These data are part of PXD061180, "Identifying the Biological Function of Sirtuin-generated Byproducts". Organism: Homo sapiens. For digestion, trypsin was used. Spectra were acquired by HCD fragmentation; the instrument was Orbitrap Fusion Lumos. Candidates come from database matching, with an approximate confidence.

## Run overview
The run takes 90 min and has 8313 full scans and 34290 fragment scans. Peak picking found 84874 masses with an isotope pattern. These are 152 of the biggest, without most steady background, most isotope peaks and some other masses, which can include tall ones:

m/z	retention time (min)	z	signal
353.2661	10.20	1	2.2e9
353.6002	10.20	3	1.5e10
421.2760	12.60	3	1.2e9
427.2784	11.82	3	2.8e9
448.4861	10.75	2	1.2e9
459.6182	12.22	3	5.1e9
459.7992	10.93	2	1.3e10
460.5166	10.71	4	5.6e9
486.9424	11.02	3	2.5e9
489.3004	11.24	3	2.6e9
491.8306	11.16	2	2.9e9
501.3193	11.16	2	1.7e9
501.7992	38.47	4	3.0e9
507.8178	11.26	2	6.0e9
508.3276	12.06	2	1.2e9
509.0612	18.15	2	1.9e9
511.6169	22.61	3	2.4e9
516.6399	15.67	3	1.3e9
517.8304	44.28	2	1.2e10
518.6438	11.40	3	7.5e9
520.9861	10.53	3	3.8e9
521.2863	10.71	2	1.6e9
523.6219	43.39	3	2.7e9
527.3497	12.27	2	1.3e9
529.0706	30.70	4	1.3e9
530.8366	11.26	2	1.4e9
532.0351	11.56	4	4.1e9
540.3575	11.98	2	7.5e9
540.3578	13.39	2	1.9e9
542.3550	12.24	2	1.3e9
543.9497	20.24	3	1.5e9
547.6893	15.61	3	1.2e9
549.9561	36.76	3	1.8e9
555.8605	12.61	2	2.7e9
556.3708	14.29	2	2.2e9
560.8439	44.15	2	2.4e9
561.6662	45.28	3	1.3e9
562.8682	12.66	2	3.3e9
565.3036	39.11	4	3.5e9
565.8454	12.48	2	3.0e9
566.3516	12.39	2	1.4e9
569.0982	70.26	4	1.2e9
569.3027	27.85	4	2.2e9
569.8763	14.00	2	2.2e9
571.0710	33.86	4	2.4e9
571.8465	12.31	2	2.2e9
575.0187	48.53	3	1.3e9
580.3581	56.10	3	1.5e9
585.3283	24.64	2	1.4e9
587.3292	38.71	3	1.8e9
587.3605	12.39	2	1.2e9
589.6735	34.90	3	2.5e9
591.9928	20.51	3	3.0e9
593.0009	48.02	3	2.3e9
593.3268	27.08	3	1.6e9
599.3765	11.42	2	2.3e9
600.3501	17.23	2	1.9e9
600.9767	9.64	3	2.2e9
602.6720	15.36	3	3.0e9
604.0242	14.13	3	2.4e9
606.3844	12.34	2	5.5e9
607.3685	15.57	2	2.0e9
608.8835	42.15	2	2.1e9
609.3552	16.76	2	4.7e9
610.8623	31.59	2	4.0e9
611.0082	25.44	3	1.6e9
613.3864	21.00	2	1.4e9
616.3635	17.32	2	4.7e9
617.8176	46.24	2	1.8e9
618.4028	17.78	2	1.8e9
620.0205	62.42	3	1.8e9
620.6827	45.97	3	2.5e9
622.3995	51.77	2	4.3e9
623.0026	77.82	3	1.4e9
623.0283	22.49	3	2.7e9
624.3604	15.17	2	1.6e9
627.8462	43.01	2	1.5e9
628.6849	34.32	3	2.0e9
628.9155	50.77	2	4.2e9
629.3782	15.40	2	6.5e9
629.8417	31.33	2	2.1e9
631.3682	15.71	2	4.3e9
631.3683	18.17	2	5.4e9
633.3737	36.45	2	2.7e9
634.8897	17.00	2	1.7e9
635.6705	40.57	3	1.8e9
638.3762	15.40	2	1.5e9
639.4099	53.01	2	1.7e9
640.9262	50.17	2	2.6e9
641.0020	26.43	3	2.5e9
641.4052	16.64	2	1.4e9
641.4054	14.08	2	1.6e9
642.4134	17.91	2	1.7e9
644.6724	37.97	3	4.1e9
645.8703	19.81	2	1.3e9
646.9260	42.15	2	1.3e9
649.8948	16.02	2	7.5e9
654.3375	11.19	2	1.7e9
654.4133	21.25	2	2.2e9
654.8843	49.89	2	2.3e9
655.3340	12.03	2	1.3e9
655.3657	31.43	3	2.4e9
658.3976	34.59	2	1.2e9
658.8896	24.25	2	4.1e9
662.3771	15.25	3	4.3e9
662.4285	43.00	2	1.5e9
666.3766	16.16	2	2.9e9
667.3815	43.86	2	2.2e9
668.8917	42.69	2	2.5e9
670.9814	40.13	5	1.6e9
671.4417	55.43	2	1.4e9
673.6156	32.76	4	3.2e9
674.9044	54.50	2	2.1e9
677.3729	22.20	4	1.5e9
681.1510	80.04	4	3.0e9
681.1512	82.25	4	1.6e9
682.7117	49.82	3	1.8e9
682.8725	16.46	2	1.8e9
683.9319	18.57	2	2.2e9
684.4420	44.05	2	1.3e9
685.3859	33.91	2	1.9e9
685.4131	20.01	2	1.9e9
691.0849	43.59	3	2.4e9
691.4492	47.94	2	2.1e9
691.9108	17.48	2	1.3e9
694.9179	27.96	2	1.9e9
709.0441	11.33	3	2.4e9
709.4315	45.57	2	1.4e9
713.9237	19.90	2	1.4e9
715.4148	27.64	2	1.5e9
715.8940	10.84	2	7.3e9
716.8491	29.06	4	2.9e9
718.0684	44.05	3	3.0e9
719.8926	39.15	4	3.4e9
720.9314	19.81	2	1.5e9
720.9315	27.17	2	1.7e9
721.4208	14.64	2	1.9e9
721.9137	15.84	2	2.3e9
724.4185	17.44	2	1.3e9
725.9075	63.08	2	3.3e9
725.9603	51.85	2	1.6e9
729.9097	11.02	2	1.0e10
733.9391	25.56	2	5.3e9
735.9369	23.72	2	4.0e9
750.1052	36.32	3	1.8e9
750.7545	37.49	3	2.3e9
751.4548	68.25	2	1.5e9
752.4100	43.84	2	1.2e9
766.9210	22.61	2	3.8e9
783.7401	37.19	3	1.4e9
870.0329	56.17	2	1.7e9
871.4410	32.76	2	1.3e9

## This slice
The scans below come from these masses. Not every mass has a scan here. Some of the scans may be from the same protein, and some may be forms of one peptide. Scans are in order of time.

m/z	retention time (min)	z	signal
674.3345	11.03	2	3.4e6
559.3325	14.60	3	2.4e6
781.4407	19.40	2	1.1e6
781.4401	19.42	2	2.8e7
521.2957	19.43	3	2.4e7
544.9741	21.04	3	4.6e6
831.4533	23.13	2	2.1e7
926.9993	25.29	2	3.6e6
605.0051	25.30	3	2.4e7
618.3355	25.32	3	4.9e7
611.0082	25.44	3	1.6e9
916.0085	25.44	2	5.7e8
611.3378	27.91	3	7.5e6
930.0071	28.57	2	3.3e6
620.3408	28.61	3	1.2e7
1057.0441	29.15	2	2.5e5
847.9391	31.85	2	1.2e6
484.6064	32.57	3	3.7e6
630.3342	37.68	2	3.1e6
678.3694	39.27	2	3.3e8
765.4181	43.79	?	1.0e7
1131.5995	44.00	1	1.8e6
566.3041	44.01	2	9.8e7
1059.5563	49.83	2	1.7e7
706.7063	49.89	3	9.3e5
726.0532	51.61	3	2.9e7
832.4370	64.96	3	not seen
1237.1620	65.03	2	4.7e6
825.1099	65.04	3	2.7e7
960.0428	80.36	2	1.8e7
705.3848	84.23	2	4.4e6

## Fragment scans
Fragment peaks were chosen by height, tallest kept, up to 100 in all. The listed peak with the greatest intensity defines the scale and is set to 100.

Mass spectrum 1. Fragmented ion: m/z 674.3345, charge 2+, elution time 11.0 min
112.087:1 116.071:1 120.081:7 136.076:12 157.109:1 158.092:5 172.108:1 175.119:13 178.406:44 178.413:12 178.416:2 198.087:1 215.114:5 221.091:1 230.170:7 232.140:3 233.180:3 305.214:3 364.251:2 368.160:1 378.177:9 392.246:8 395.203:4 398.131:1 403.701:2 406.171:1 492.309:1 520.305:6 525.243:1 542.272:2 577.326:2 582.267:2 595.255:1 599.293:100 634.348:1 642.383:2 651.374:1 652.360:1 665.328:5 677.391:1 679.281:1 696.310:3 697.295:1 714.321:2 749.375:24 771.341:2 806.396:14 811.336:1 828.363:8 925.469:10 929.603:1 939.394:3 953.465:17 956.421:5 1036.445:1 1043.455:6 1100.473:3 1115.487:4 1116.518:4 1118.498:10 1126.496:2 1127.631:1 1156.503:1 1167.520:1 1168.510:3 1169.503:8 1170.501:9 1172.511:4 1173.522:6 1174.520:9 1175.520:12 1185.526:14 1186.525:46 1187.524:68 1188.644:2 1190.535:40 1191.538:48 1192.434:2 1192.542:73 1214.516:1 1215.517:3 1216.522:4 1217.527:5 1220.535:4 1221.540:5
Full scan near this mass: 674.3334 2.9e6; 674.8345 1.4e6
Fragment matches:
- 112.087: immonium R-NH3
- 120.081: immonium F
- 136.076: immonium Y
- 157.109: y1-H2O
- 158.092: y1-NH3
- 175.119: y1
- 215.114: y2-NH3
- 232.140: y2
- 305.214: cleaved tag
- 364.251: a1
- 368.160: int. GFY
- 378.177: y3-NH3
- 392.246: b1
- 395.203: y3
- 406.171: y8-NH3²⁺
- 492.309: a2
- 520.305: b2
- 525.243: y4-NH3
- 542.272: y4
- 577.326: b3
- 582.267: y5-NH3
- 599.293: y5
- 634.348: b4
- 665.328: prec-H2O²⁺
- 696.310: y6-H2O
- 697.295: y6-NH3
- 714.321: y6
- 749.375: b5
- 771.341: y7
- 806.396: b6
- 811.336: y8-NH3
- 828.363: y8
- 925.469: a7
- 939.394: y9-NH3
- 953.465: b7
- 956.421: y9
- 1116.518: b8
Suggested sequence: (+304.21)-SQGGDGFYGR
Chance of being right: 0.99

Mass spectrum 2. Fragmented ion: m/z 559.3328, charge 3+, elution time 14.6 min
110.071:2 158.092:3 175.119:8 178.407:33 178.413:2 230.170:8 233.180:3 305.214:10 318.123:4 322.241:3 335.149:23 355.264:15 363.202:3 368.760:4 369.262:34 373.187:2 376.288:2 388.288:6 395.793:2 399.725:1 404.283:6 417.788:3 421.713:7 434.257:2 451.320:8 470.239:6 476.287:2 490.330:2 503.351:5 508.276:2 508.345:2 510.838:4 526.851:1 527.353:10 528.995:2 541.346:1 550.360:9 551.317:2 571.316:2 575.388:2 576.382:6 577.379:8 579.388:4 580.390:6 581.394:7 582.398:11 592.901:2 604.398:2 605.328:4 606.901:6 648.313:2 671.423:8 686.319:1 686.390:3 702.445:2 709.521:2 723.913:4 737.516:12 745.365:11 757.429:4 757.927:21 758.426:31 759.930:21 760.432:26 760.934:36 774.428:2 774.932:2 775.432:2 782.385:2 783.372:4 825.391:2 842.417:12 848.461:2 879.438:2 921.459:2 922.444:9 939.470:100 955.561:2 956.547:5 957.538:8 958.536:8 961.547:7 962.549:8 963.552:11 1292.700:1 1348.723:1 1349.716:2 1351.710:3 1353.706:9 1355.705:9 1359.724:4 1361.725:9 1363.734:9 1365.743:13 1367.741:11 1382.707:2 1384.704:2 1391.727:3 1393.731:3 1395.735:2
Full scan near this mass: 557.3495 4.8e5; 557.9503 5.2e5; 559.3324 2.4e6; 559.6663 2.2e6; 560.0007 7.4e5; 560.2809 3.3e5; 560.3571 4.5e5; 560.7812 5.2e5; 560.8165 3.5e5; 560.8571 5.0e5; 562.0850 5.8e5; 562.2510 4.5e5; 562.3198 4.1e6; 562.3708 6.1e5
Fragment matches:
- 158.092: y1-NH3
- 175.119: y1
- 305.214: cleaved tag
- 318.123: y2-NH3
- 335.149: y2
- 363.202: int. PPPA
- 369.262: b1²⁺
- 373.187: y6²⁺
- 417.788: b2²⁺
- 421.713: y7²⁺
- 470.239: y8²⁺
- 476.287: int. PPPAL
- 508.276: int. PPALE
- 550.360: b5²⁺
- 605.328: int. PPPALE
- 606.901: b6²⁺
- 648.313: y5
- 671.423: b7²⁺
- 709.521: a1
- 737.516: b1
- 745.365: y6
- 825.391: y7-NH3
- 842.417: y7
- 921.459: y8-H2O
- 922.444: y8-NH3
- 939.470: y8
Suggested sequence: (+304.21)-K(+304.21)PPPALEC(+57.02)R
Chance of being right: 0.99

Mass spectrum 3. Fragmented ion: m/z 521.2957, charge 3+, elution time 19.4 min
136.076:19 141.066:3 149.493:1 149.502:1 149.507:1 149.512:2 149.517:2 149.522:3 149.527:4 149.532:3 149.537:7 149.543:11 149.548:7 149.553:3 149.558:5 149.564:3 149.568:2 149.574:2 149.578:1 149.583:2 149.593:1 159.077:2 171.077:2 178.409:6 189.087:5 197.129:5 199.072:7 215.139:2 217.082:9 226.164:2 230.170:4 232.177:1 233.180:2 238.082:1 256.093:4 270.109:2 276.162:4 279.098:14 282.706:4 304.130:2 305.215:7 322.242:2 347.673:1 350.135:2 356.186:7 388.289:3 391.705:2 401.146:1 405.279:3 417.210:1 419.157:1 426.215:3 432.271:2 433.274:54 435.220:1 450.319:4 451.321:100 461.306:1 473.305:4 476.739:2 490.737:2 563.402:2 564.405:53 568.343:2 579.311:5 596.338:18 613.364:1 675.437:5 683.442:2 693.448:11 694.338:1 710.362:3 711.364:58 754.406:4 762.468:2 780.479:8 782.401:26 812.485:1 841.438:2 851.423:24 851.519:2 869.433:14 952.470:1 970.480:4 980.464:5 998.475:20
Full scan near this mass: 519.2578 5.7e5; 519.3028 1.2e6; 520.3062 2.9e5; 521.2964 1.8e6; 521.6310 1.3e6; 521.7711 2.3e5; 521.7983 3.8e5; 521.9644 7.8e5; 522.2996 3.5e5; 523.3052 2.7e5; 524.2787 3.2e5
Fragment matches:
- 136.076: immonium Y
- 141.066: int. AS-H2O
- 159.077: int. AS
- 189.087: int. SE-CO
- 199.072: int. SE-H2O
- 217.082: int. SE
- 226.164: y1²⁺
- 279.098: int. YD
- 282.706: y2²⁺
- 305.215: cleaved tag
- 350.135: int. YDA
- 405.279: a1
- 433.274: b1
- 451.321: y1
- 564.405: y2
- 568.343: a2
- 579.311: b2-NH3
- 596.338: b2
- 675.437: y3-H2O
- 693.448: y3
- 694.338: b3-NH3
- 711.364: b3
- 754.406: a4
- 762.468: y4-H2O
- 780.479: y4
- 782.401: b4
- 841.438: a5
- 851.423: b5-H2O
- 851.519: y5
- 869.433: b5
- 970.480: a6
- 980.464: b6-H2O
- 998.475: b6
Suggested sequence: (+304.21)-QYDASELK(+304.21)
Chance of being right: 0.99

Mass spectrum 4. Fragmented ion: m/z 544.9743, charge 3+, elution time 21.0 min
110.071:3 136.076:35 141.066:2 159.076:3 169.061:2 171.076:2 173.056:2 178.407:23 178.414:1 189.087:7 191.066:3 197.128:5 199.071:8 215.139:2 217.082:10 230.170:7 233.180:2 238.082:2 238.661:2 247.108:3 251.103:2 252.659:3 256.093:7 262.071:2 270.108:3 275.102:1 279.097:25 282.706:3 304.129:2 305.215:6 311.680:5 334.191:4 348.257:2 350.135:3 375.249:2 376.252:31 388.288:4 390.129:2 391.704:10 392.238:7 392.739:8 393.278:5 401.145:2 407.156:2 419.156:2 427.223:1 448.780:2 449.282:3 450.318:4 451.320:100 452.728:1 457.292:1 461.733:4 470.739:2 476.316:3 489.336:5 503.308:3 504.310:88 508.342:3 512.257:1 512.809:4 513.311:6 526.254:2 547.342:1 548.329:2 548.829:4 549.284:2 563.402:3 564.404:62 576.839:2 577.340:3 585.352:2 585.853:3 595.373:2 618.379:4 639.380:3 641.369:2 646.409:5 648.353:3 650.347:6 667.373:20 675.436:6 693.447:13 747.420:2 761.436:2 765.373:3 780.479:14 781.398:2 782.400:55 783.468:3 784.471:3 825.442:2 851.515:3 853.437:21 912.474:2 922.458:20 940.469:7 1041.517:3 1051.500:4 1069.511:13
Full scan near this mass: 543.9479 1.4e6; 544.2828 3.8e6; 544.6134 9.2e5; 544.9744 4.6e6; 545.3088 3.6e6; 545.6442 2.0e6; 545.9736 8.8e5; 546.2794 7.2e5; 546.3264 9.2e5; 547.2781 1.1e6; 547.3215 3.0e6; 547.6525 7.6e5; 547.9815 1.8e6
Against scan 3, the neutral mass is about 71.04 Da heavier. The peaks in common include scan 3's y1, y2, y2²⁺, y3, y4 and y5. Shifted by that mass: scan 3's b1 to 504.310 (b2 here), b2 to 667.373 (b3 here), b3 to 782.400 (b4 here), b4 to 853.437 (b5 here), b5 to 940.469 (b6 here).
Fragment matches:
- 136.076: immonium Y
- 141.066: int. AS-H2O
- 159.076: int. AS
- 189.087: int. SE-CO
- 199.071: int. SE-H2O
- 217.082: int. SE
- 251.103: int. YD-CO
- 279.097: int. YD
- 282.706: y2²⁺
- 305.215: cleaved tag
- 348.257: a1
- 350.135: int. YDA
- 376.252: b1
- 407.156: int. QYD
- 451.320: y1
- 476.316: a2
- 504.310: b2
- 564.404: y2
- 639.380: a3
- 650.347: b3-NH3
- 667.373: b3
- 675.436: y3-H2O
- 693.447: y3
- 765.373: b4-NH3
- 780.479: y4
- 782.400: b4
- 825.442: a5
- 851.515: y5
- 853.437: b5
- 912.474: a6
- 922.458: b6-H2O
- 940.469: b6
- 1041.517: a7
- 1051.500: b7-H2O
- 1069.511: b7
Suggested sequence: (+304.21)-AQYDASELK(+304.21)
Chance of being right: 0.99

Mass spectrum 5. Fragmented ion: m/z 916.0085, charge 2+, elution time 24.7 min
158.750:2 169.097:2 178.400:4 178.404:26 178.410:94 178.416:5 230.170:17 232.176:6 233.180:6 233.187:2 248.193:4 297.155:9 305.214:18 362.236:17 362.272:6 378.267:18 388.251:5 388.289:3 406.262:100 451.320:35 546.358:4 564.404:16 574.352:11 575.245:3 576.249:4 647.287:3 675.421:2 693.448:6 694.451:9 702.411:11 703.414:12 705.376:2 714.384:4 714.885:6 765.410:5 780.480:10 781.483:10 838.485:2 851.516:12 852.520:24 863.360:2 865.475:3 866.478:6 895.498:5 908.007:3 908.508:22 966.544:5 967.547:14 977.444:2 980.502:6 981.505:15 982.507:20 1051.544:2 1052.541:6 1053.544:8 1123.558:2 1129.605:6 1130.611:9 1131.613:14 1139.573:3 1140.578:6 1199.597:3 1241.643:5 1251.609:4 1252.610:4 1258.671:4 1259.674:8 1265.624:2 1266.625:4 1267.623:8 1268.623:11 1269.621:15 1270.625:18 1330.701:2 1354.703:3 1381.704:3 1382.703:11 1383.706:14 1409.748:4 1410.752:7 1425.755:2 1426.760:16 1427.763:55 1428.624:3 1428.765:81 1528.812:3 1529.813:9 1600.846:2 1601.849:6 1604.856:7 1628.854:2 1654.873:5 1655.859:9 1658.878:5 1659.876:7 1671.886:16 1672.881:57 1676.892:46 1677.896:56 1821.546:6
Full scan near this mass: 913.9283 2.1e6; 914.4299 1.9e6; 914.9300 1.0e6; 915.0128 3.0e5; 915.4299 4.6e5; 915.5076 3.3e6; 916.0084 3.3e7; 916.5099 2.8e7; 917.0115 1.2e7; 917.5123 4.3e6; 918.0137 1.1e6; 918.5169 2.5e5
Relative to scan 4, the neutral mass is about 198.10 Da heavier. Recurring here: scan 4's y1, y2, y3, y4 and y5. Moved by the same mass: that scan's b1 to 574.352 (b3 here), b2 to 702.411 (b4 here), b3 to 865.475 (b5 here), b4 to 980.502 (b6 here), b5 to 1051.544 (b7 here).
Fragment matches:
- 297.155: int. PAQ
- 305.214: cleaved tag
- 378.267: a1
- 406.262: b1
- 451.320: y1
- 546.358: a3
- 564.404: y2
- 574.352: b3
- 575.245: int. PAQYD
- 693.448: y3
- 702.411: b4
- 780.480: y4
- 851.516: y5
- 865.475: b5
- 966.544: y6
- 980.502: b6
- 1051.544: b7
- 1129.605: y7
- 1267.623: b9
- 1268.623: b9 M+1
- 1269.621: b9 M+2
- 1270.625: b9 M+3
- 1425.755: y10
Suggested sequence: (+304.21)-TPAQYDASELK(+304.21)
Chance of being right: 0.99

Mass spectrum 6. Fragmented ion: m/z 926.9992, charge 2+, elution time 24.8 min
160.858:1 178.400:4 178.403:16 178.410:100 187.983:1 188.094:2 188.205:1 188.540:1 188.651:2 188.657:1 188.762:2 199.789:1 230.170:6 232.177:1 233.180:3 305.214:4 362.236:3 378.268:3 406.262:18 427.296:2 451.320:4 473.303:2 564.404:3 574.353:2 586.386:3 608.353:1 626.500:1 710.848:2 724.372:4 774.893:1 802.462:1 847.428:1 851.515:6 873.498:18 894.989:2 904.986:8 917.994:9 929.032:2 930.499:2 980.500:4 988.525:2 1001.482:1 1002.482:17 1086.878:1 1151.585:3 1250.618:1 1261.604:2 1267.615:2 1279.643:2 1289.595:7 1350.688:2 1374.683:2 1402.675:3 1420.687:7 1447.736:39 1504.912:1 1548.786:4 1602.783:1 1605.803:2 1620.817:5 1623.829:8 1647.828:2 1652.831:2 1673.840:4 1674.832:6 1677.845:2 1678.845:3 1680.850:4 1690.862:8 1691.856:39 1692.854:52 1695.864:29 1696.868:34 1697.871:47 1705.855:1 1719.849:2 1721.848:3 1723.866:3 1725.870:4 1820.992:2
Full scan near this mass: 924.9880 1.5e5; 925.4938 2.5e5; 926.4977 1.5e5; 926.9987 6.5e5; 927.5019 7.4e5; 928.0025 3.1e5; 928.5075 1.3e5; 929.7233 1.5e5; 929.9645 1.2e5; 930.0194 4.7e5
Relative to scan 5, the neutral mass is about 21.98 Da heavier. The peaks in common include scan 5's b1, b3, b6, y1 and y2. Moved by the same mass: scan 5's b9 to 1289.595, y4 to 802.462, y5 to 873.498, y6 to 988.525, y7 to 1151.585.
Fragment matches:
- 305.214: cleaved tag
- 378.268: a1
- 406.262: b1
- 451.320: y1
- 564.404: y2
- 574.353: b3
- 724.372: y10²⁺
- 802.462: y4
- 873.498: y5
- 917.994: prec-H2O²⁺
- 980.500: b6
- 988.525: y6
- 1151.585: y7
- 1261.604: a9
- 1279.643: y8
- 1289.595: b9
- 1350.688: y9
- 1374.683: a10
- 1402.675: b10
- 1447.736: y10
Suggested sequence: (+304.21)-TPAQYDASELK(+304.21), carrying a sodium ion in place of a proton (+21.982 Da) at an undetermined site
Chance of being right: 0.90

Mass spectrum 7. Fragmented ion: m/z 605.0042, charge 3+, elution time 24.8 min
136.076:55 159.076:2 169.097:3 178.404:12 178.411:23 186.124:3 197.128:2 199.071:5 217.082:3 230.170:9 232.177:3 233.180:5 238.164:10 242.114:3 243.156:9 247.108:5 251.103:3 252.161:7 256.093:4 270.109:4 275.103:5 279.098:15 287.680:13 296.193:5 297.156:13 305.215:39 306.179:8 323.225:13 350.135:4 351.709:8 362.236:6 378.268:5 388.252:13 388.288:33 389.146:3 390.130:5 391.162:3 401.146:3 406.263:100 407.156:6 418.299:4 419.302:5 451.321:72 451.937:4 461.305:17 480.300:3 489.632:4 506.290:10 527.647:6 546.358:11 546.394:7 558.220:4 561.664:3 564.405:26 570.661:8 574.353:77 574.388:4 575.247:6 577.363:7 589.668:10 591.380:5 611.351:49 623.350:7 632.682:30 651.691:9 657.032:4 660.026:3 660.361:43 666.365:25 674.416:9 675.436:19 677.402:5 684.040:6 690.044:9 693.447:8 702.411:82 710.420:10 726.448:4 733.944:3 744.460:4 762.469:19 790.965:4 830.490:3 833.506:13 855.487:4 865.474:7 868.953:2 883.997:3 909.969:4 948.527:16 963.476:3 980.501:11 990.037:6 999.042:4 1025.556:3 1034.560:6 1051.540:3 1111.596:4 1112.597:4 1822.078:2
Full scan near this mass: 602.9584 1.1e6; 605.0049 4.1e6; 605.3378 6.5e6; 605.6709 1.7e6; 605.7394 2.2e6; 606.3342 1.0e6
Compared with scan 5, this peptide measures about 18.01 Da lighter. Shared peaks include scan 5's b3, b4, b5, b6, b7, y1, y2 and y3. Moved by the same mass: that scan's y4 to 762.469, y5 to 833.506, y6 to 948.527, y7 to 1111.596.
Fragment matches:
- 136.076: immonium Y
- 169.097: int. PA
- 199.071: int. S(-18.01)E
- 251.103: int. YD-CO
- 256.093: int. DAS(-18.01)
- 270.109: int. AS(-18.01)E
- 279.098: int. YD
- 297.156: int. PAQ
- 305.215: cleaved tag
- 350.135: int. YDA
- 378.268: a1
- 406.263: b1
- 407.156: int. QYD
- 451.321: y1
- 546.358: a3
- 546.394: y2-H2O
- 564.405: y2
- 574.353: b3
- 575.247: int. PAQYD
- 674.416: a4
- 675.436: y3-H2O
- 693.447: y3
- 702.411: b4
- 744.460: y4-H2O
- 762.469: y4
- 833.506: y5
- 865.474: b5
- 948.527: y6
- 963.476: b6-NH3
- 980.501: b6
- 1051.540: b7
- 1111.596: y7
- 1112.597: y7 M+1
Suggested sequence: (+304.21)-TPAQYDAS(-18.01)ELK(+304.21)
Chance of being right: 0.80
Could also be: (+304.21)-TPAQYDASE(-18.01)LK(+304.21), 0.05

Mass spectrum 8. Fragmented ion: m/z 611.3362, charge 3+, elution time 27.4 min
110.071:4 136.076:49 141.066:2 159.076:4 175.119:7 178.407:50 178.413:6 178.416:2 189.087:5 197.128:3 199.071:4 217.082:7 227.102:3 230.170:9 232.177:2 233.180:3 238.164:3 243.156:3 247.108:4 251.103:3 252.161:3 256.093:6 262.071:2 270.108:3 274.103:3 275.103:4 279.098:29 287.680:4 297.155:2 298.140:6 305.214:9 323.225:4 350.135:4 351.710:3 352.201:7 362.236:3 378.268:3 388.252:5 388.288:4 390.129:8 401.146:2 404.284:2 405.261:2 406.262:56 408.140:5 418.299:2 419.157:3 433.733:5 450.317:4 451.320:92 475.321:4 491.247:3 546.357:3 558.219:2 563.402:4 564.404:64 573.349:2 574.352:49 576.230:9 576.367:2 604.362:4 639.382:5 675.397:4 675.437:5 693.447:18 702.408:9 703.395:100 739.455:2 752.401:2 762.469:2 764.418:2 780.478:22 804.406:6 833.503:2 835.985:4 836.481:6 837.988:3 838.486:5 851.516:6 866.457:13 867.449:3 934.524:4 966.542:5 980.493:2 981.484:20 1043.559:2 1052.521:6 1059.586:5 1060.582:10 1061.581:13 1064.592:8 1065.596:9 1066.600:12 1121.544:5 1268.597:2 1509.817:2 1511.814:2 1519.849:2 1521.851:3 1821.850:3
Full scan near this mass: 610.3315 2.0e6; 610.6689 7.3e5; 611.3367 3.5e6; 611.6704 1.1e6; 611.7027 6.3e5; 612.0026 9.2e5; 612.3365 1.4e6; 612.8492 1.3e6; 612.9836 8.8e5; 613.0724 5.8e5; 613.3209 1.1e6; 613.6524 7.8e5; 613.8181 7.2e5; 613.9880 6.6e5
Relative to scan 5, the neutral mass is about 0.98 Da heavier. Shared peaks include that scan's b1, b3, y1, y2, y3, y4, y5 and y6. Shifted by that mass: scan 5's b4 to 703.395, b5 to 866.457, b6 to 981.484, b7 to 1052.521, b9 to 1268.597.
Fragment matches:
- 136.076: immonium Y
- 141.066: int. AS-H2O
- 159.076: int. AS
- 189.087: int. SE-CO
- 199.071: int. SE-H2O
- 217.082: int. SE
- 251.103: int. YD-CO
- 256.093: int. DAS-H2O
- 274.103: int. DAS
- 279.098: int. YD
- 298.140: int. PAQ(+0.98)
- 305.214: cleaved tag
- 350.135: int. YDA
- 378.268: a1
- 406.262: b1
- 408.140: int. Q(+0.98)YD
- 451.320: y1
- 475.321: a2
- 546.357: a3
- 564.404: y2
- 574.352: b3
- 576.230: int. PAQ(+0.98)YD
- 675.397: a4
- 675.437: y3-H2O
- 693.447: y3
- 703.395: b4
- 762.469: y4-H2O
- 780.478: y4
- 833.503: y5-H2O
- 851.516: y5
- 866.457: b5
- 966.542: y6
- 981.484: b6
- 1052.521: b7
- 1121.544: b8-H2O
- 1268.597: b9
Suggested sequence: (+304.21)-TPAQ(+0.98)YDASELK(+304.21)
Chance of being right: 0.99

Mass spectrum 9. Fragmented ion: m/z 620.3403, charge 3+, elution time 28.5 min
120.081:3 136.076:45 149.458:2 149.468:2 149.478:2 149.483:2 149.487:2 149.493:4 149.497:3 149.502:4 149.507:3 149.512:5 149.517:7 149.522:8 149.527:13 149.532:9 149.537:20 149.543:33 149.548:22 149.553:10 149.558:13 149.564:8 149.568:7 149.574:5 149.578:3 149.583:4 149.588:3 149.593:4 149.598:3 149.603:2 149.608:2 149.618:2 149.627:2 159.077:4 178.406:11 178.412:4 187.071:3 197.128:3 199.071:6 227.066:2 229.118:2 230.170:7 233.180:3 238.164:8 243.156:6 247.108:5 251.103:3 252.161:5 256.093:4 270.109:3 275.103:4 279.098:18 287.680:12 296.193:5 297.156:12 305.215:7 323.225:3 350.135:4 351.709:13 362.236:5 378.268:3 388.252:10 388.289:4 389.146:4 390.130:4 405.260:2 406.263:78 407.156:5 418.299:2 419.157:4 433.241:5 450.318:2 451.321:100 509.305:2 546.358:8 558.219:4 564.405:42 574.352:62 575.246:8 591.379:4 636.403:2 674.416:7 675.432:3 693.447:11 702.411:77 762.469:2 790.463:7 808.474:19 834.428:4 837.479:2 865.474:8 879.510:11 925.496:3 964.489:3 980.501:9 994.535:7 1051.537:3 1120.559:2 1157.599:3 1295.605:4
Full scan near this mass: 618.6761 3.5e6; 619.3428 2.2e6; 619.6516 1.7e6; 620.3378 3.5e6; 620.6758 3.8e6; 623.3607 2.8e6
Relative to scan 5, the neutral mass is about 28.00 Da heavier. Shared peaks include scan 5's b3, b4, b5, b6, b7, y1, y2 and y3. Moved by the same mass: scan 5's b9 to 1295.605, y4 to 808.474, y5 to 879.510, y6 to 994.535, y7 to 1157.599.
Fragment matches:
- 136.076: immonium Y
- 159.077: int. DA-CO
- 187.071: int. DA
- 251.103: int. YD-CO
- 279.098: int. YD
- 297.156: int. PAQ
- 305.215: cleaved tag
- 350.135: int. YDA
- 378.268: a1
- 406.263: b1
- 407.156: int. QYD
- 451.321: y1
- 546.358: a3
- 564.405: y2
- 574.352: b3
- 575.246: int. PAQYD
- 674.416: a4
- 675.432: y3-H2O
- 693.447: y3
- 702.411: b4
- 790.463: y4-H2O
- 808.474: y4
- 837.479: a5
- 865.474: b5
- 879.510: y5
- 980.501: b6
- 994.535: y6
- 1051.537: b7
- 1157.599: y7
- 1295.605: b9
Suggested sequence: (+304.21)-TPAQYDAS(+27.99)ELK(+304.21)
Chance of being right: 0.90

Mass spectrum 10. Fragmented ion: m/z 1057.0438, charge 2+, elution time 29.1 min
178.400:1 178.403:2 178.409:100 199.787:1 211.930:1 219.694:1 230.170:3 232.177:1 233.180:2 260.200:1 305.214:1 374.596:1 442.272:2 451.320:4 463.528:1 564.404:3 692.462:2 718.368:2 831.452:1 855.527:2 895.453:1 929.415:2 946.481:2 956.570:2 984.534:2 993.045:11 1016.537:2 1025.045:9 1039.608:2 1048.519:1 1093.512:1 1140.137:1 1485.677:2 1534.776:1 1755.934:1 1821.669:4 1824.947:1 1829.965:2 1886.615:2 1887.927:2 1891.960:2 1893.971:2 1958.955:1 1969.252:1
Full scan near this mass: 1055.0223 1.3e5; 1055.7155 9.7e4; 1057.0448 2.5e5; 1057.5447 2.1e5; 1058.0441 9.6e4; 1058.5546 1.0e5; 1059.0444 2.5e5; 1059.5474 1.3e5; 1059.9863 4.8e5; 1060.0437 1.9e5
Fragment matches:
- 305.214: cleaved tag
- 451.320: y1
- 564.404: y2
- 692.462: y3
- 718.368: b4-CH4SO
- 831.452: b5-CH4SO
- 855.527: y4
- 895.453: b5
- 946.481: b6-CH4SO
- 956.570: y5
- 1025.045: prec-CH4SO²⁺
- 1039.608: y6-CH4SO
- 1093.512: b7-CH4SO
- 1485.677: b10-CH4SO
Suggested sequence: (+304.21)-SNM(+15.99)EIDM(+15.99)TYQLK(+304.21)
Chance of being right: 0.90

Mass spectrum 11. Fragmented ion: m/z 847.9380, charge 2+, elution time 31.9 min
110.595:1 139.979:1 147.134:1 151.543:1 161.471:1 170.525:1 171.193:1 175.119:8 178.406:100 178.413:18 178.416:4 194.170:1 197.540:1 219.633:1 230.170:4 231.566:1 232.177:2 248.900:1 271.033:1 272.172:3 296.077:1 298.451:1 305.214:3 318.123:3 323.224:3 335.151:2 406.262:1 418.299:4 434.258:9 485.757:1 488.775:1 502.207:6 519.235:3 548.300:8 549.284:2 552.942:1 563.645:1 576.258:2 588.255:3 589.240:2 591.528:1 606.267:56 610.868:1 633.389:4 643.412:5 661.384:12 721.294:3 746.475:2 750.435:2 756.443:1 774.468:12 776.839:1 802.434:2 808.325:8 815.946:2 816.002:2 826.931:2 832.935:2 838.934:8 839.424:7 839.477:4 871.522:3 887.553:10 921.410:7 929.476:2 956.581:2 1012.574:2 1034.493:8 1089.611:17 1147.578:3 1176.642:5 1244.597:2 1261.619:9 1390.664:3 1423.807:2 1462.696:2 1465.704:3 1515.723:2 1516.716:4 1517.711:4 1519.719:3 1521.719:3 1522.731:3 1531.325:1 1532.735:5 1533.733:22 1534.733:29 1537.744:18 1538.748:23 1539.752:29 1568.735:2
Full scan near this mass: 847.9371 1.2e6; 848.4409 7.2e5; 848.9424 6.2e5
Fragment matches:
- 175.119: y1
- 305.214: cleaved tag
- 318.123: y2-NH3
- 335.151: y2
- 406.262: a1
- 434.258: b1
- 502.207: y4-NH3
- 519.235: y4
- 548.300: b2
- 588.255: y5-H2O
- 589.240: y5-NH3
- 606.267: y5
- 633.389: a3
- 661.384: b3
- 721.294: y6
- 746.475: a4
- 774.468: b4
- 808.325: y7
- 838.934: prec-H2O²⁺
- 839.424: prec-NH3²⁺
- 887.553: b5
- 921.410: y8
- 956.581: b6-H2O
- 1034.493: y9
- 1089.611: b7
- 1147.578: y10
- 1176.642: b8
- 1244.597: y11-NH3
- 1261.619: y11
Suggested sequence: (+304.21)-ENLLLSDSPSC(+57.02)R
Chance of being right: 0.99

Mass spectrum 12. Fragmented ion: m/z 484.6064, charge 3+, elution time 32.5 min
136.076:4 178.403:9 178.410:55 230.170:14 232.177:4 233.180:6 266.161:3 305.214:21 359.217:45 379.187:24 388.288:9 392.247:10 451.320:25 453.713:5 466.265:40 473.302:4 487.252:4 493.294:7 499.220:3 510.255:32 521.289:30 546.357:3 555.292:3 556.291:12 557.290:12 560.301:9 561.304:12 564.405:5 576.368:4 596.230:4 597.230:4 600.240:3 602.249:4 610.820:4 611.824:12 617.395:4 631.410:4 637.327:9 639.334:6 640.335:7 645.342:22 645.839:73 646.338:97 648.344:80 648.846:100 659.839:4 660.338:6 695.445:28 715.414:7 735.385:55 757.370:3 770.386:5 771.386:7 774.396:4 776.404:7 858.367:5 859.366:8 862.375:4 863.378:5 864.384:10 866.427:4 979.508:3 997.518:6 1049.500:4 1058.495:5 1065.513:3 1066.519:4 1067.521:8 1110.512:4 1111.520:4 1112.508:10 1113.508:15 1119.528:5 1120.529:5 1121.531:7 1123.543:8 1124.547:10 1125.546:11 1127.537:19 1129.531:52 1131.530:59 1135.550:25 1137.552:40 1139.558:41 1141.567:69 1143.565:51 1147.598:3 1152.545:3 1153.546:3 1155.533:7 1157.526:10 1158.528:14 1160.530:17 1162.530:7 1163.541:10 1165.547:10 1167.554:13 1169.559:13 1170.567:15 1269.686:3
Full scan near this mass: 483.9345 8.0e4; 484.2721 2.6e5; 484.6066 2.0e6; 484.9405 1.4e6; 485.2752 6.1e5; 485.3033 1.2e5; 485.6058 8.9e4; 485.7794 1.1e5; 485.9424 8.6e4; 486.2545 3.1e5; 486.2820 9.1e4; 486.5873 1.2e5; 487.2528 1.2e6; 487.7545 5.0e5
Fragment matches:
- 305.214: cleaved tag
- 392.247: b1
- 451.320: y1
- 466.265: y5²⁺
- 493.294: a2
- 521.289: b2
- 564.405: y2
- 695.445: y3
- 757.370: b4
Suggested sequence: (+304.21)-SEVDMLK(+304.21) + a sodium ion in place of a proton (+21.982 Da) (site open)
Chance of being right: 0.40

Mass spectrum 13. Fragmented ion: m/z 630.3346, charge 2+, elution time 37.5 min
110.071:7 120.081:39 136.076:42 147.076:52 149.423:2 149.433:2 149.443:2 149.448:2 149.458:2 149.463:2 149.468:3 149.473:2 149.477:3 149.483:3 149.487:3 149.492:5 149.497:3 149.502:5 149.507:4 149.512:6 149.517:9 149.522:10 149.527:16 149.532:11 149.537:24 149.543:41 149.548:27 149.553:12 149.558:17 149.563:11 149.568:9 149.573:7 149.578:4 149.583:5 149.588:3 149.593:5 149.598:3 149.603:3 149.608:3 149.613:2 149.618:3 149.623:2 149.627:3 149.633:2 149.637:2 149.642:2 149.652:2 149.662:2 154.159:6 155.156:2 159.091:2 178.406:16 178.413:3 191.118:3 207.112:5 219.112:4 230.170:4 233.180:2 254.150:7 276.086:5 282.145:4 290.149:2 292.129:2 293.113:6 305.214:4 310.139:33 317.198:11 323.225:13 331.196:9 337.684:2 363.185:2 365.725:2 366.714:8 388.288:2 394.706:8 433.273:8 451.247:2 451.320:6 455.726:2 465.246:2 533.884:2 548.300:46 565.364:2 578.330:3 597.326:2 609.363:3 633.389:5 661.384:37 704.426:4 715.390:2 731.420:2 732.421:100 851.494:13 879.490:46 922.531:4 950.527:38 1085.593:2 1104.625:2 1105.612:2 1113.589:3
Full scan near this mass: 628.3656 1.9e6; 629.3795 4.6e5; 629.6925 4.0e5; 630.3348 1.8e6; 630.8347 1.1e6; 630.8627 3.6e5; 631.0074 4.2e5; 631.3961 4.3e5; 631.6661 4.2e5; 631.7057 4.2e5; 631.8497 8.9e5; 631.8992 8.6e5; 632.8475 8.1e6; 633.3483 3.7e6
Fragment matches:
- 120.081: immonium F
- 136.076: immonium Y
- 147.076: y1
- 191.118: int. AF-CO
- 219.112: int. AF
- 290.149: int. AFA
- 292.129: y2-H2O
- 293.113: y2-NH3
- 305.214: cleaved tag
- 310.139: y2
- 433.273: b1
- 548.300: b2
- 633.389: a3
- 661.384: b3
- 704.426: a4
- 715.390: b4-NH3
- 732.421: b4
- 851.494: a5
- 879.490: b5
- 922.531: a6
- 950.527: b6
- 1085.593: a7
- 1113.589: b7
Suggested sequence: (+304.21)-QDIAFAYQ
Chance of being right: 0.99

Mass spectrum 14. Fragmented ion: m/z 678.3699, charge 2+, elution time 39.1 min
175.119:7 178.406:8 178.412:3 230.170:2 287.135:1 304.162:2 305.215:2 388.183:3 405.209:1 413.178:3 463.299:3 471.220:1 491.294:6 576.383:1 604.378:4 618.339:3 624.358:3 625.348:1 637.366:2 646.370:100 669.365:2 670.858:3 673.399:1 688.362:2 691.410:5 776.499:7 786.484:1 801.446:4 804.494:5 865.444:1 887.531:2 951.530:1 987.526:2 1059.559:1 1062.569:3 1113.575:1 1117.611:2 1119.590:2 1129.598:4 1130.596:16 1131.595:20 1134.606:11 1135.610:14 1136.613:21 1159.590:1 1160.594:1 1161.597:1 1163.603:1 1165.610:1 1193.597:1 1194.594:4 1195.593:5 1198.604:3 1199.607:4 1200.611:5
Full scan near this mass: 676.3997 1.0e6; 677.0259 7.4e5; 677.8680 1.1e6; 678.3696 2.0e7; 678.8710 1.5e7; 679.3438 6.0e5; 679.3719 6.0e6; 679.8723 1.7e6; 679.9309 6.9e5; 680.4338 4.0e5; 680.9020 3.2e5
Fragment matches:
- 175.119: y1
- 287.135: y2-NH3
- 304.162: y2
- 305.215: cleaved tag
- 388.183: y3-NH3
- 405.209: y3
- 463.299: a1
- 491.294: b1
- 576.383: a2
- 604.378: b2
- 646.370: prec-CH4SO²⁺
- 669.365: prec-H2O²⁺
- 673.399: b3-H2O
- 688.362: y6-CH4SO
- 691.410: b3
- 776.499: a4
- 786.484: b4-H2O
- 801.446: y7-CH4SO
- 804.494: b4
- 865.444: y7
- 887.531: b5-CH4SO
- 951.530: b5
- 1163.603: b7-H2O
Suggested sequence: (+304.21)-WISIM(+15.99)TER
Chance of being right: 0.90

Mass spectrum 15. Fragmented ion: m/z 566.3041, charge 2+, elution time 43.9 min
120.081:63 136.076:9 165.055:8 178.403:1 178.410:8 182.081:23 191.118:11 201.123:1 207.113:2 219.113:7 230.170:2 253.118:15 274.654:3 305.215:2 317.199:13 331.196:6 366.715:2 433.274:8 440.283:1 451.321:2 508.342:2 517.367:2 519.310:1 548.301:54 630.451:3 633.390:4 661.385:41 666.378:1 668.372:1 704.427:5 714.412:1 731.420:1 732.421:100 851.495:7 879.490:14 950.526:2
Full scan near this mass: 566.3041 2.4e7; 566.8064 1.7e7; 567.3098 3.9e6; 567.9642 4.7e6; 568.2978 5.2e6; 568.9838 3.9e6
Relative to scan 13, the neutral mass is about 128.06 Da lighter. The peaks in common include scan 13's b1, b2, b3, b4, b5 and b6. Shifted by that mass: scan 13's y2 to 182.081 (y1 here).
Fragment matches:
- 120.081: immonium F
- 136.076: immonium Y
- 182.081: y1
- 191.118: int. AF-CO
- 219.113: int. AF
- 253.118: y2
- 305.215: cleaved tag
- 433.274: b1
- 548.301: b2
- 633.390: a3
- 661.385: b3
- 704.427: a4
- 714.412: b4-H2O
- 732.421: b4
- 851.495: a5
- 879.490: b5
- 950.526: b6
Suggested sequence: (+304.21)-QDIAFAY
Chance of being right: 0.99

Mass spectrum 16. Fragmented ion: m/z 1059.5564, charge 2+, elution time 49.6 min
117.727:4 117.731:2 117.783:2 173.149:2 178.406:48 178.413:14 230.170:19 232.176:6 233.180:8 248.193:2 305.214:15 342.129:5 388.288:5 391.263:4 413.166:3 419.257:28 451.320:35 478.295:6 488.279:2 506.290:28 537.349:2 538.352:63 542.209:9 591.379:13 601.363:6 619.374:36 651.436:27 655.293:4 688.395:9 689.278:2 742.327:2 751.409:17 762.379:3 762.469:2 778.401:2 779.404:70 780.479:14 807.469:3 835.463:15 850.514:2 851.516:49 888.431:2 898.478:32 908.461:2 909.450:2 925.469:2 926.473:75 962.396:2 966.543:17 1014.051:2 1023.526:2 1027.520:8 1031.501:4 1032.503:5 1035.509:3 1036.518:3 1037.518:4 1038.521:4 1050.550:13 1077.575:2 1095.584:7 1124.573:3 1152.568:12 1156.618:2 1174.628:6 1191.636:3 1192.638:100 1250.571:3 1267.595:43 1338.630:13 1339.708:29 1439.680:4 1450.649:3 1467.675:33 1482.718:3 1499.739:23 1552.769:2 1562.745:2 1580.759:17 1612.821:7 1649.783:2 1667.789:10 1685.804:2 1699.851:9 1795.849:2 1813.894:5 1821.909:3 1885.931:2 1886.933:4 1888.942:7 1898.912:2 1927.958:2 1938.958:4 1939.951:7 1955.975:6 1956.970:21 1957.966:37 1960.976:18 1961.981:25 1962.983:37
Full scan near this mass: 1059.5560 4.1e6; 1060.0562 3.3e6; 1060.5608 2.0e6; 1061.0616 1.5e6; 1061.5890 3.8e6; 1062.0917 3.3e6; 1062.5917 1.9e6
Fragment matches:
- 305.214: cleaved tag
- 342.129: int. PED
- 391.263: a1
- 413.166: int. PEDA
- 419.257: b1
- 451.320: y1
- 478.295: a2
- 488.279: b2-H2O
- 506.290: b2
- 538.352: y2
- 542.209: int. PEDAE
- 591.379: a3
- 601.363: b3-H2O
- 619.374: b3
- 651.436: y3
- 655.293: int. PEDAEI
- 751.409: a4
- 762.379: b4-NH3
- 762.469: y4-H2O
- 779.404: b4
- 780.479: y4
- 851.516: y5
- 898.478: a5
- 908.461: b5-H2O
- 909.450: b5-NH3
- 926.473: b5
- 966.543: y6
- 1023.526: b6
- 1050.550: prec-H2O²⁺
- 1077.575: y7-H2O
- 1095.584: y7
- 1124.573: a7
- 1152.568: b7
- 1174.628: y8-H2O
- 1192.638: y8
- 1250.571: b8-NH3
- 1267.595: b8
- 1338.630: b9
- 1339.708: y9
- 1439.680: a10
- 1450.649: b10-NH3
- 1467.675: b10
- 1482.718: y10-NH3
- 1499.739: y10
- 1552.769: a11
- 1562.745: b11-H2O
- 1580.759: b11
- 1612.821: y11
- 1649.783: b12-H2O
- 1667.789: b12
- 1699.851: y12
Suggested sequence: (+304.21)-NSLC(+57.02)FPEDAEISK(+304.21)
Chance of being right: 0.99

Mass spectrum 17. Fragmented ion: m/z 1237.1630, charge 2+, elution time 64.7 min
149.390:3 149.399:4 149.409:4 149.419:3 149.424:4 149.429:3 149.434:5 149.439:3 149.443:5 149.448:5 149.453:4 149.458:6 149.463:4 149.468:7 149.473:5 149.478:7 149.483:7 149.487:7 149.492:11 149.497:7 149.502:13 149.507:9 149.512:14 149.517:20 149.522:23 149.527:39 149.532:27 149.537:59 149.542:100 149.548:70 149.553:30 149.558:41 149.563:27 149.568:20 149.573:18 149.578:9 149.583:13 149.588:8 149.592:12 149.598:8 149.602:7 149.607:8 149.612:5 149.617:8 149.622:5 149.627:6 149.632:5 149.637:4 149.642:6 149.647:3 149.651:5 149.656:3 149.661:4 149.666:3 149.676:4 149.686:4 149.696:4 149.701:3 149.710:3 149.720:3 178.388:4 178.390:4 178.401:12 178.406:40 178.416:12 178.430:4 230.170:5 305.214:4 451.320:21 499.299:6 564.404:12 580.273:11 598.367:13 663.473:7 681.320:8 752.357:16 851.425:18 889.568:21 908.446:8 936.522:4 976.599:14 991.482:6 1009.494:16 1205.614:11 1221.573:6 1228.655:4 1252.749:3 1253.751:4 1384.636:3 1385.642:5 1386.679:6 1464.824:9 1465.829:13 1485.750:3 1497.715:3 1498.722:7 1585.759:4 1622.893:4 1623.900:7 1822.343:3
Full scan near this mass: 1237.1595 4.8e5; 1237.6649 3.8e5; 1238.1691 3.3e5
Fragment matches:
- 305.214: cleaved tag
- 451.320: y1
- 564.404: y2
- 580.273: b2
- 663.473: y3
- 681.320: b3
- 752.357: b4
- 851.425: b5
- 889.568: y5
- 908.446: b6
- 976.599: y6
- 991.482: b7-H2O
- 1009.494: b7
- 1221.573: b9
- 1228.655: prec-NH3²⁺
- 1252.749: y8
- 1253.751: y8 M+1
- 1384.636: b10
- 1385.642: b10 M+1
- 1464.824: y10
- 1465.829: y10 M+1
- 1497.715: b11
- 1622.893: y12
- 1623.900: y12 M+1
Suggested sequence: (+304.21)-C(+57.02)DTAVGTPDYISPEVLK(+304.21)
Chance of being right: 0.99

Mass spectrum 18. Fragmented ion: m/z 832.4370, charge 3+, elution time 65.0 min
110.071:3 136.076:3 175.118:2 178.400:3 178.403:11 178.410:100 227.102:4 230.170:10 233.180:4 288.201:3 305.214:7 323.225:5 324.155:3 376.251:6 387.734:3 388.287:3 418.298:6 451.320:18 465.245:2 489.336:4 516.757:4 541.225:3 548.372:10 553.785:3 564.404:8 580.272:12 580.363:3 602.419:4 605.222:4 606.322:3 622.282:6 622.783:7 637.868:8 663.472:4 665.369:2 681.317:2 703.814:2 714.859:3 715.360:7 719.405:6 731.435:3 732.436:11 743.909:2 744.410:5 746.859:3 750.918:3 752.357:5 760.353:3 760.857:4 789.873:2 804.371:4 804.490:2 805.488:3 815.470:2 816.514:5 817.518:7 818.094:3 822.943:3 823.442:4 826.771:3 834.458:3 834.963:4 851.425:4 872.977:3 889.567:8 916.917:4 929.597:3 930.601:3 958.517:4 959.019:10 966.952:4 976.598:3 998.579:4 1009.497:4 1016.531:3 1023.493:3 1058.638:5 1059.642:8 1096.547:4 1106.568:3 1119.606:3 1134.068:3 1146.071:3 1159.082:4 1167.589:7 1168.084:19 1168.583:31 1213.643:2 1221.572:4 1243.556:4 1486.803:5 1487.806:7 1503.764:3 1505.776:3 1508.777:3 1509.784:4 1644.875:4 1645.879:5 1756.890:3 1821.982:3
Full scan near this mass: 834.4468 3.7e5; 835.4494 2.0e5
Compared with scan 17, this peptide measures about 21.98 Da heavier. The peaks in common include scan 17's b4, b5, b7, y1, y2, y3, y5 and y6. Moved by the same mass: that scan's b9 to 1243.556, y10 to 1486.803, y12 to 1644.875.
Fragment matches:
- 136.076: immonium Y
- 305.214: cleaved tag
- 451.320: y1
- 465.245: b1
- 564.404: y2
- 580.272: b2
- 663.472: y3
- 681.317: b3
- 743.909: y10²⁺
- 752.357: b4
- 822.943: y12²⁺
- 823.442: y12²⁺ M+1
- 851.425: b5
- 889.567: y5
- 958.517: y15²⁺
- 976.598: y6
- 1009.497: b7
- 1243.556: b9
- 1486.803: y10
- 1487.806: y10 M+1
- 1644.875: y12
- 1645.879: y12 M+1
Suggested sequence: (+304.21)-C(+57.02)DTAVGTPDYISPEVLK(+304.21) with a sodium ion in place of a proton (+21.982 Da) (unlocalised)
Chance of being right: 0.90

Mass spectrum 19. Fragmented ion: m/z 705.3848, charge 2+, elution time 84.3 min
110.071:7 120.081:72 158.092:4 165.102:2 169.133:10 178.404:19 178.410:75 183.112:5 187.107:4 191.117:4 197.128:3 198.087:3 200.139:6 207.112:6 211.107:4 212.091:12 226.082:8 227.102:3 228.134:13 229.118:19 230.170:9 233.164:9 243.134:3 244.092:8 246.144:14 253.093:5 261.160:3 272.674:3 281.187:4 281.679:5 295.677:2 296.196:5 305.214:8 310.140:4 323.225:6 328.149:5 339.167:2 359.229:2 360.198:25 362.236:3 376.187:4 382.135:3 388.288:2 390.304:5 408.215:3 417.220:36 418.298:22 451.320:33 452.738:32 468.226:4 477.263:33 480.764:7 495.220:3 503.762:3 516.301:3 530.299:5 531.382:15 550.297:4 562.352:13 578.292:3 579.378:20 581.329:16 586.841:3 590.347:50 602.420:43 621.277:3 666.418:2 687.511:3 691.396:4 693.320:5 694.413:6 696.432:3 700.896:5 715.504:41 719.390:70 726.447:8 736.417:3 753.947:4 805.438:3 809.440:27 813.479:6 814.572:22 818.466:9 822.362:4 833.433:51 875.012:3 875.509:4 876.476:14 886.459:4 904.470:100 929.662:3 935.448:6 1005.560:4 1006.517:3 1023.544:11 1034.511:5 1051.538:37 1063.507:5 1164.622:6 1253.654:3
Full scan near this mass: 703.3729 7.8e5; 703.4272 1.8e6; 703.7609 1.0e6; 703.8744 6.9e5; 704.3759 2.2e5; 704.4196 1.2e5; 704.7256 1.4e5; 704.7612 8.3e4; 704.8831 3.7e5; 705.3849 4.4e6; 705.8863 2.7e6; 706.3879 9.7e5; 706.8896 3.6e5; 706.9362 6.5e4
Fragment matches:
- 120.081: immonium F
- 228.134: y2-H2O
- 229.118: y2-NH3
- 246.144: y2
- 305.214: cleaved tag
- 359.229: y3
- 362.236: b1
- 477.263: b2
- 562.352: a3
- 590.347: b3
- 691.396: a4
- 719.390: b4
- 805.438: a5
- 833.433: b5
- 876.476: a6
- 886.459: b6-H2O
- 904.470: b6
- 1023.544: a7
- 1034.511: b7-NH3
- 1051.538: b7
- 1164.622: b8
Suggested sequence: (+304.21)-GDLENAFLNL
Chance of being right: 0.99

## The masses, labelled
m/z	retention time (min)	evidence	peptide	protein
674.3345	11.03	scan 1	(+304.21)-SQGGDGFYGR	ROCK2
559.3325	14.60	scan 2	(+304.21)-K(+304.21)PPPALEC(+57.02)R	ROCK2 (or a close relative)
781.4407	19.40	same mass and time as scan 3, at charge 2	(+304.21)-QYDASELK(+304.21)	ANXA2 (or a close relative)
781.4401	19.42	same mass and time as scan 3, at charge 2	(+304.21)-QYDASELK(+304.21)	ANXA2 (or a close relative)
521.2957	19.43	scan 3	(+304.21)-QYDASELK(+304.21)	ANXA2 (or a close relative)
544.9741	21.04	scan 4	(+304.21)-AQYDASELK(+304.21)	ANXA2 (or a close relative)
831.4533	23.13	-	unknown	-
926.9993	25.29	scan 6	(+304.21)-TPAQYDASELK(+304.21), carrying a sodium ion in place of a proton (+21.982 Da) at an undetermined site	ANXA2 (or a close relative)
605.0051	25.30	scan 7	(+304.21)-TPAQYDAS(-18.01)ELK(+304.21) (site uncertain)	ANXA2 (or a close relative)
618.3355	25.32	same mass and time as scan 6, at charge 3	(+304.21)-TPAQYDASELK(+304.21) + a sodium ion in place of a proton (+21.982 Da) (site open)	ANXA2 (or a close relative)
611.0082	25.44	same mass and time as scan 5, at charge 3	(+304.21)-TPAQYDASELK(+304.21)	ANXA2 (or a close relative)
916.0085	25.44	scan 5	(+304.21)-TPAQYDASELK(+304.21)	ANXA2 (or a close relative)
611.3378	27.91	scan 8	(+304.21)-TPAQ(+0.98)YDASELK(+304.21)	ANXA2 (or a close relative)
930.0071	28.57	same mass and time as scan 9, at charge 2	(+304.21)-TPAQYDAS(+27.99)ELK(+304.21)	ANXA2 (or a close relative)
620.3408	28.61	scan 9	(+304.21)-TPAQYDAS(+27.99)ELK(+304.21)	ANXA2 (or a close relative)
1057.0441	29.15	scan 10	(+304.21)-SNM(+15.99)EIDM(+15.99)TYQLK(+304.21)	ROCK2
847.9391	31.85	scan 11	(+304.21)-ENLLLSDSPSC(+57.02)R	ROCK2
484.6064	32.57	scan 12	(+304.21)-SEVDMLK(+304.21), carrying a sodium ion in place of a proton (+21.982 Da) at an undetermined site (only a guess)	ANXA2 (or a close relative), if the peptide is right
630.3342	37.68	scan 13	(+304.21)-QDIAFAYQ	ANXA2
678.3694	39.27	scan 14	(+304.21)-WISIM(+15.99)TER	ANXA2 (or a close relative)
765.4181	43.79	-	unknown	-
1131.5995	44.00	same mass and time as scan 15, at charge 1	(+304.21)-QDIAFAY	ANXA2
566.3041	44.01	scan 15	(+304.21)-QDIAFAY	ANXA2
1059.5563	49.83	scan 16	(+304.21)-NSLC(+57.02)FPEDAEISK(+304.21)	ROCK2
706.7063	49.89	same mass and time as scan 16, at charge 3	(+304.21)-NSLC(+57.02)FPEDAEISK(+304.21)	ROCK2
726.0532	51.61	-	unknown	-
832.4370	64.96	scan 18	(+304.21)-C(+57.02)DTAVGTPDYISPEVLK(+304.21), carrying a sodium ion in place of a proton (+21.982 Da) at an undetermined site	ROCK2 (or a close relative)
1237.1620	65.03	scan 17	(+304.21)-C(+57.02)DTAVGTPDYISPEVLK(+304.21)	ROCK2 (or a close relative)
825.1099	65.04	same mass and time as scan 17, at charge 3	(+304.21)-C(+57.02)DTAVGTPDYISPEVLK(+304.21)	ROCK2 (or a close relative)
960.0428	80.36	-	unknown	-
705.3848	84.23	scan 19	(+304.21)-GDLENAFLNL	ANXA2 (or a close relative)

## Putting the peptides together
- Scans 1, 2, 10, 11, 16, 17 and 18: 6 peptides of Rho-associated protein kinase 2 (ROCK2, O75116). These scans cover residues 247-273, 311-323, 418-429, 684-695 and 1286-1294 of its 1388 residues. 2 of the peptides could also come from a close relative.
- Scans 3, 4, 5, 6, 7, 8, 9, 13, 14, 15 and 19: 7 peptides of Annexin A2 (ANXA2, P07355). These scans cover residues 69-76, 105-115, 213-220 and 250-259 of its 339 residues. 5 of the peptides could also come from a close relative. Scan 12 may belong here too.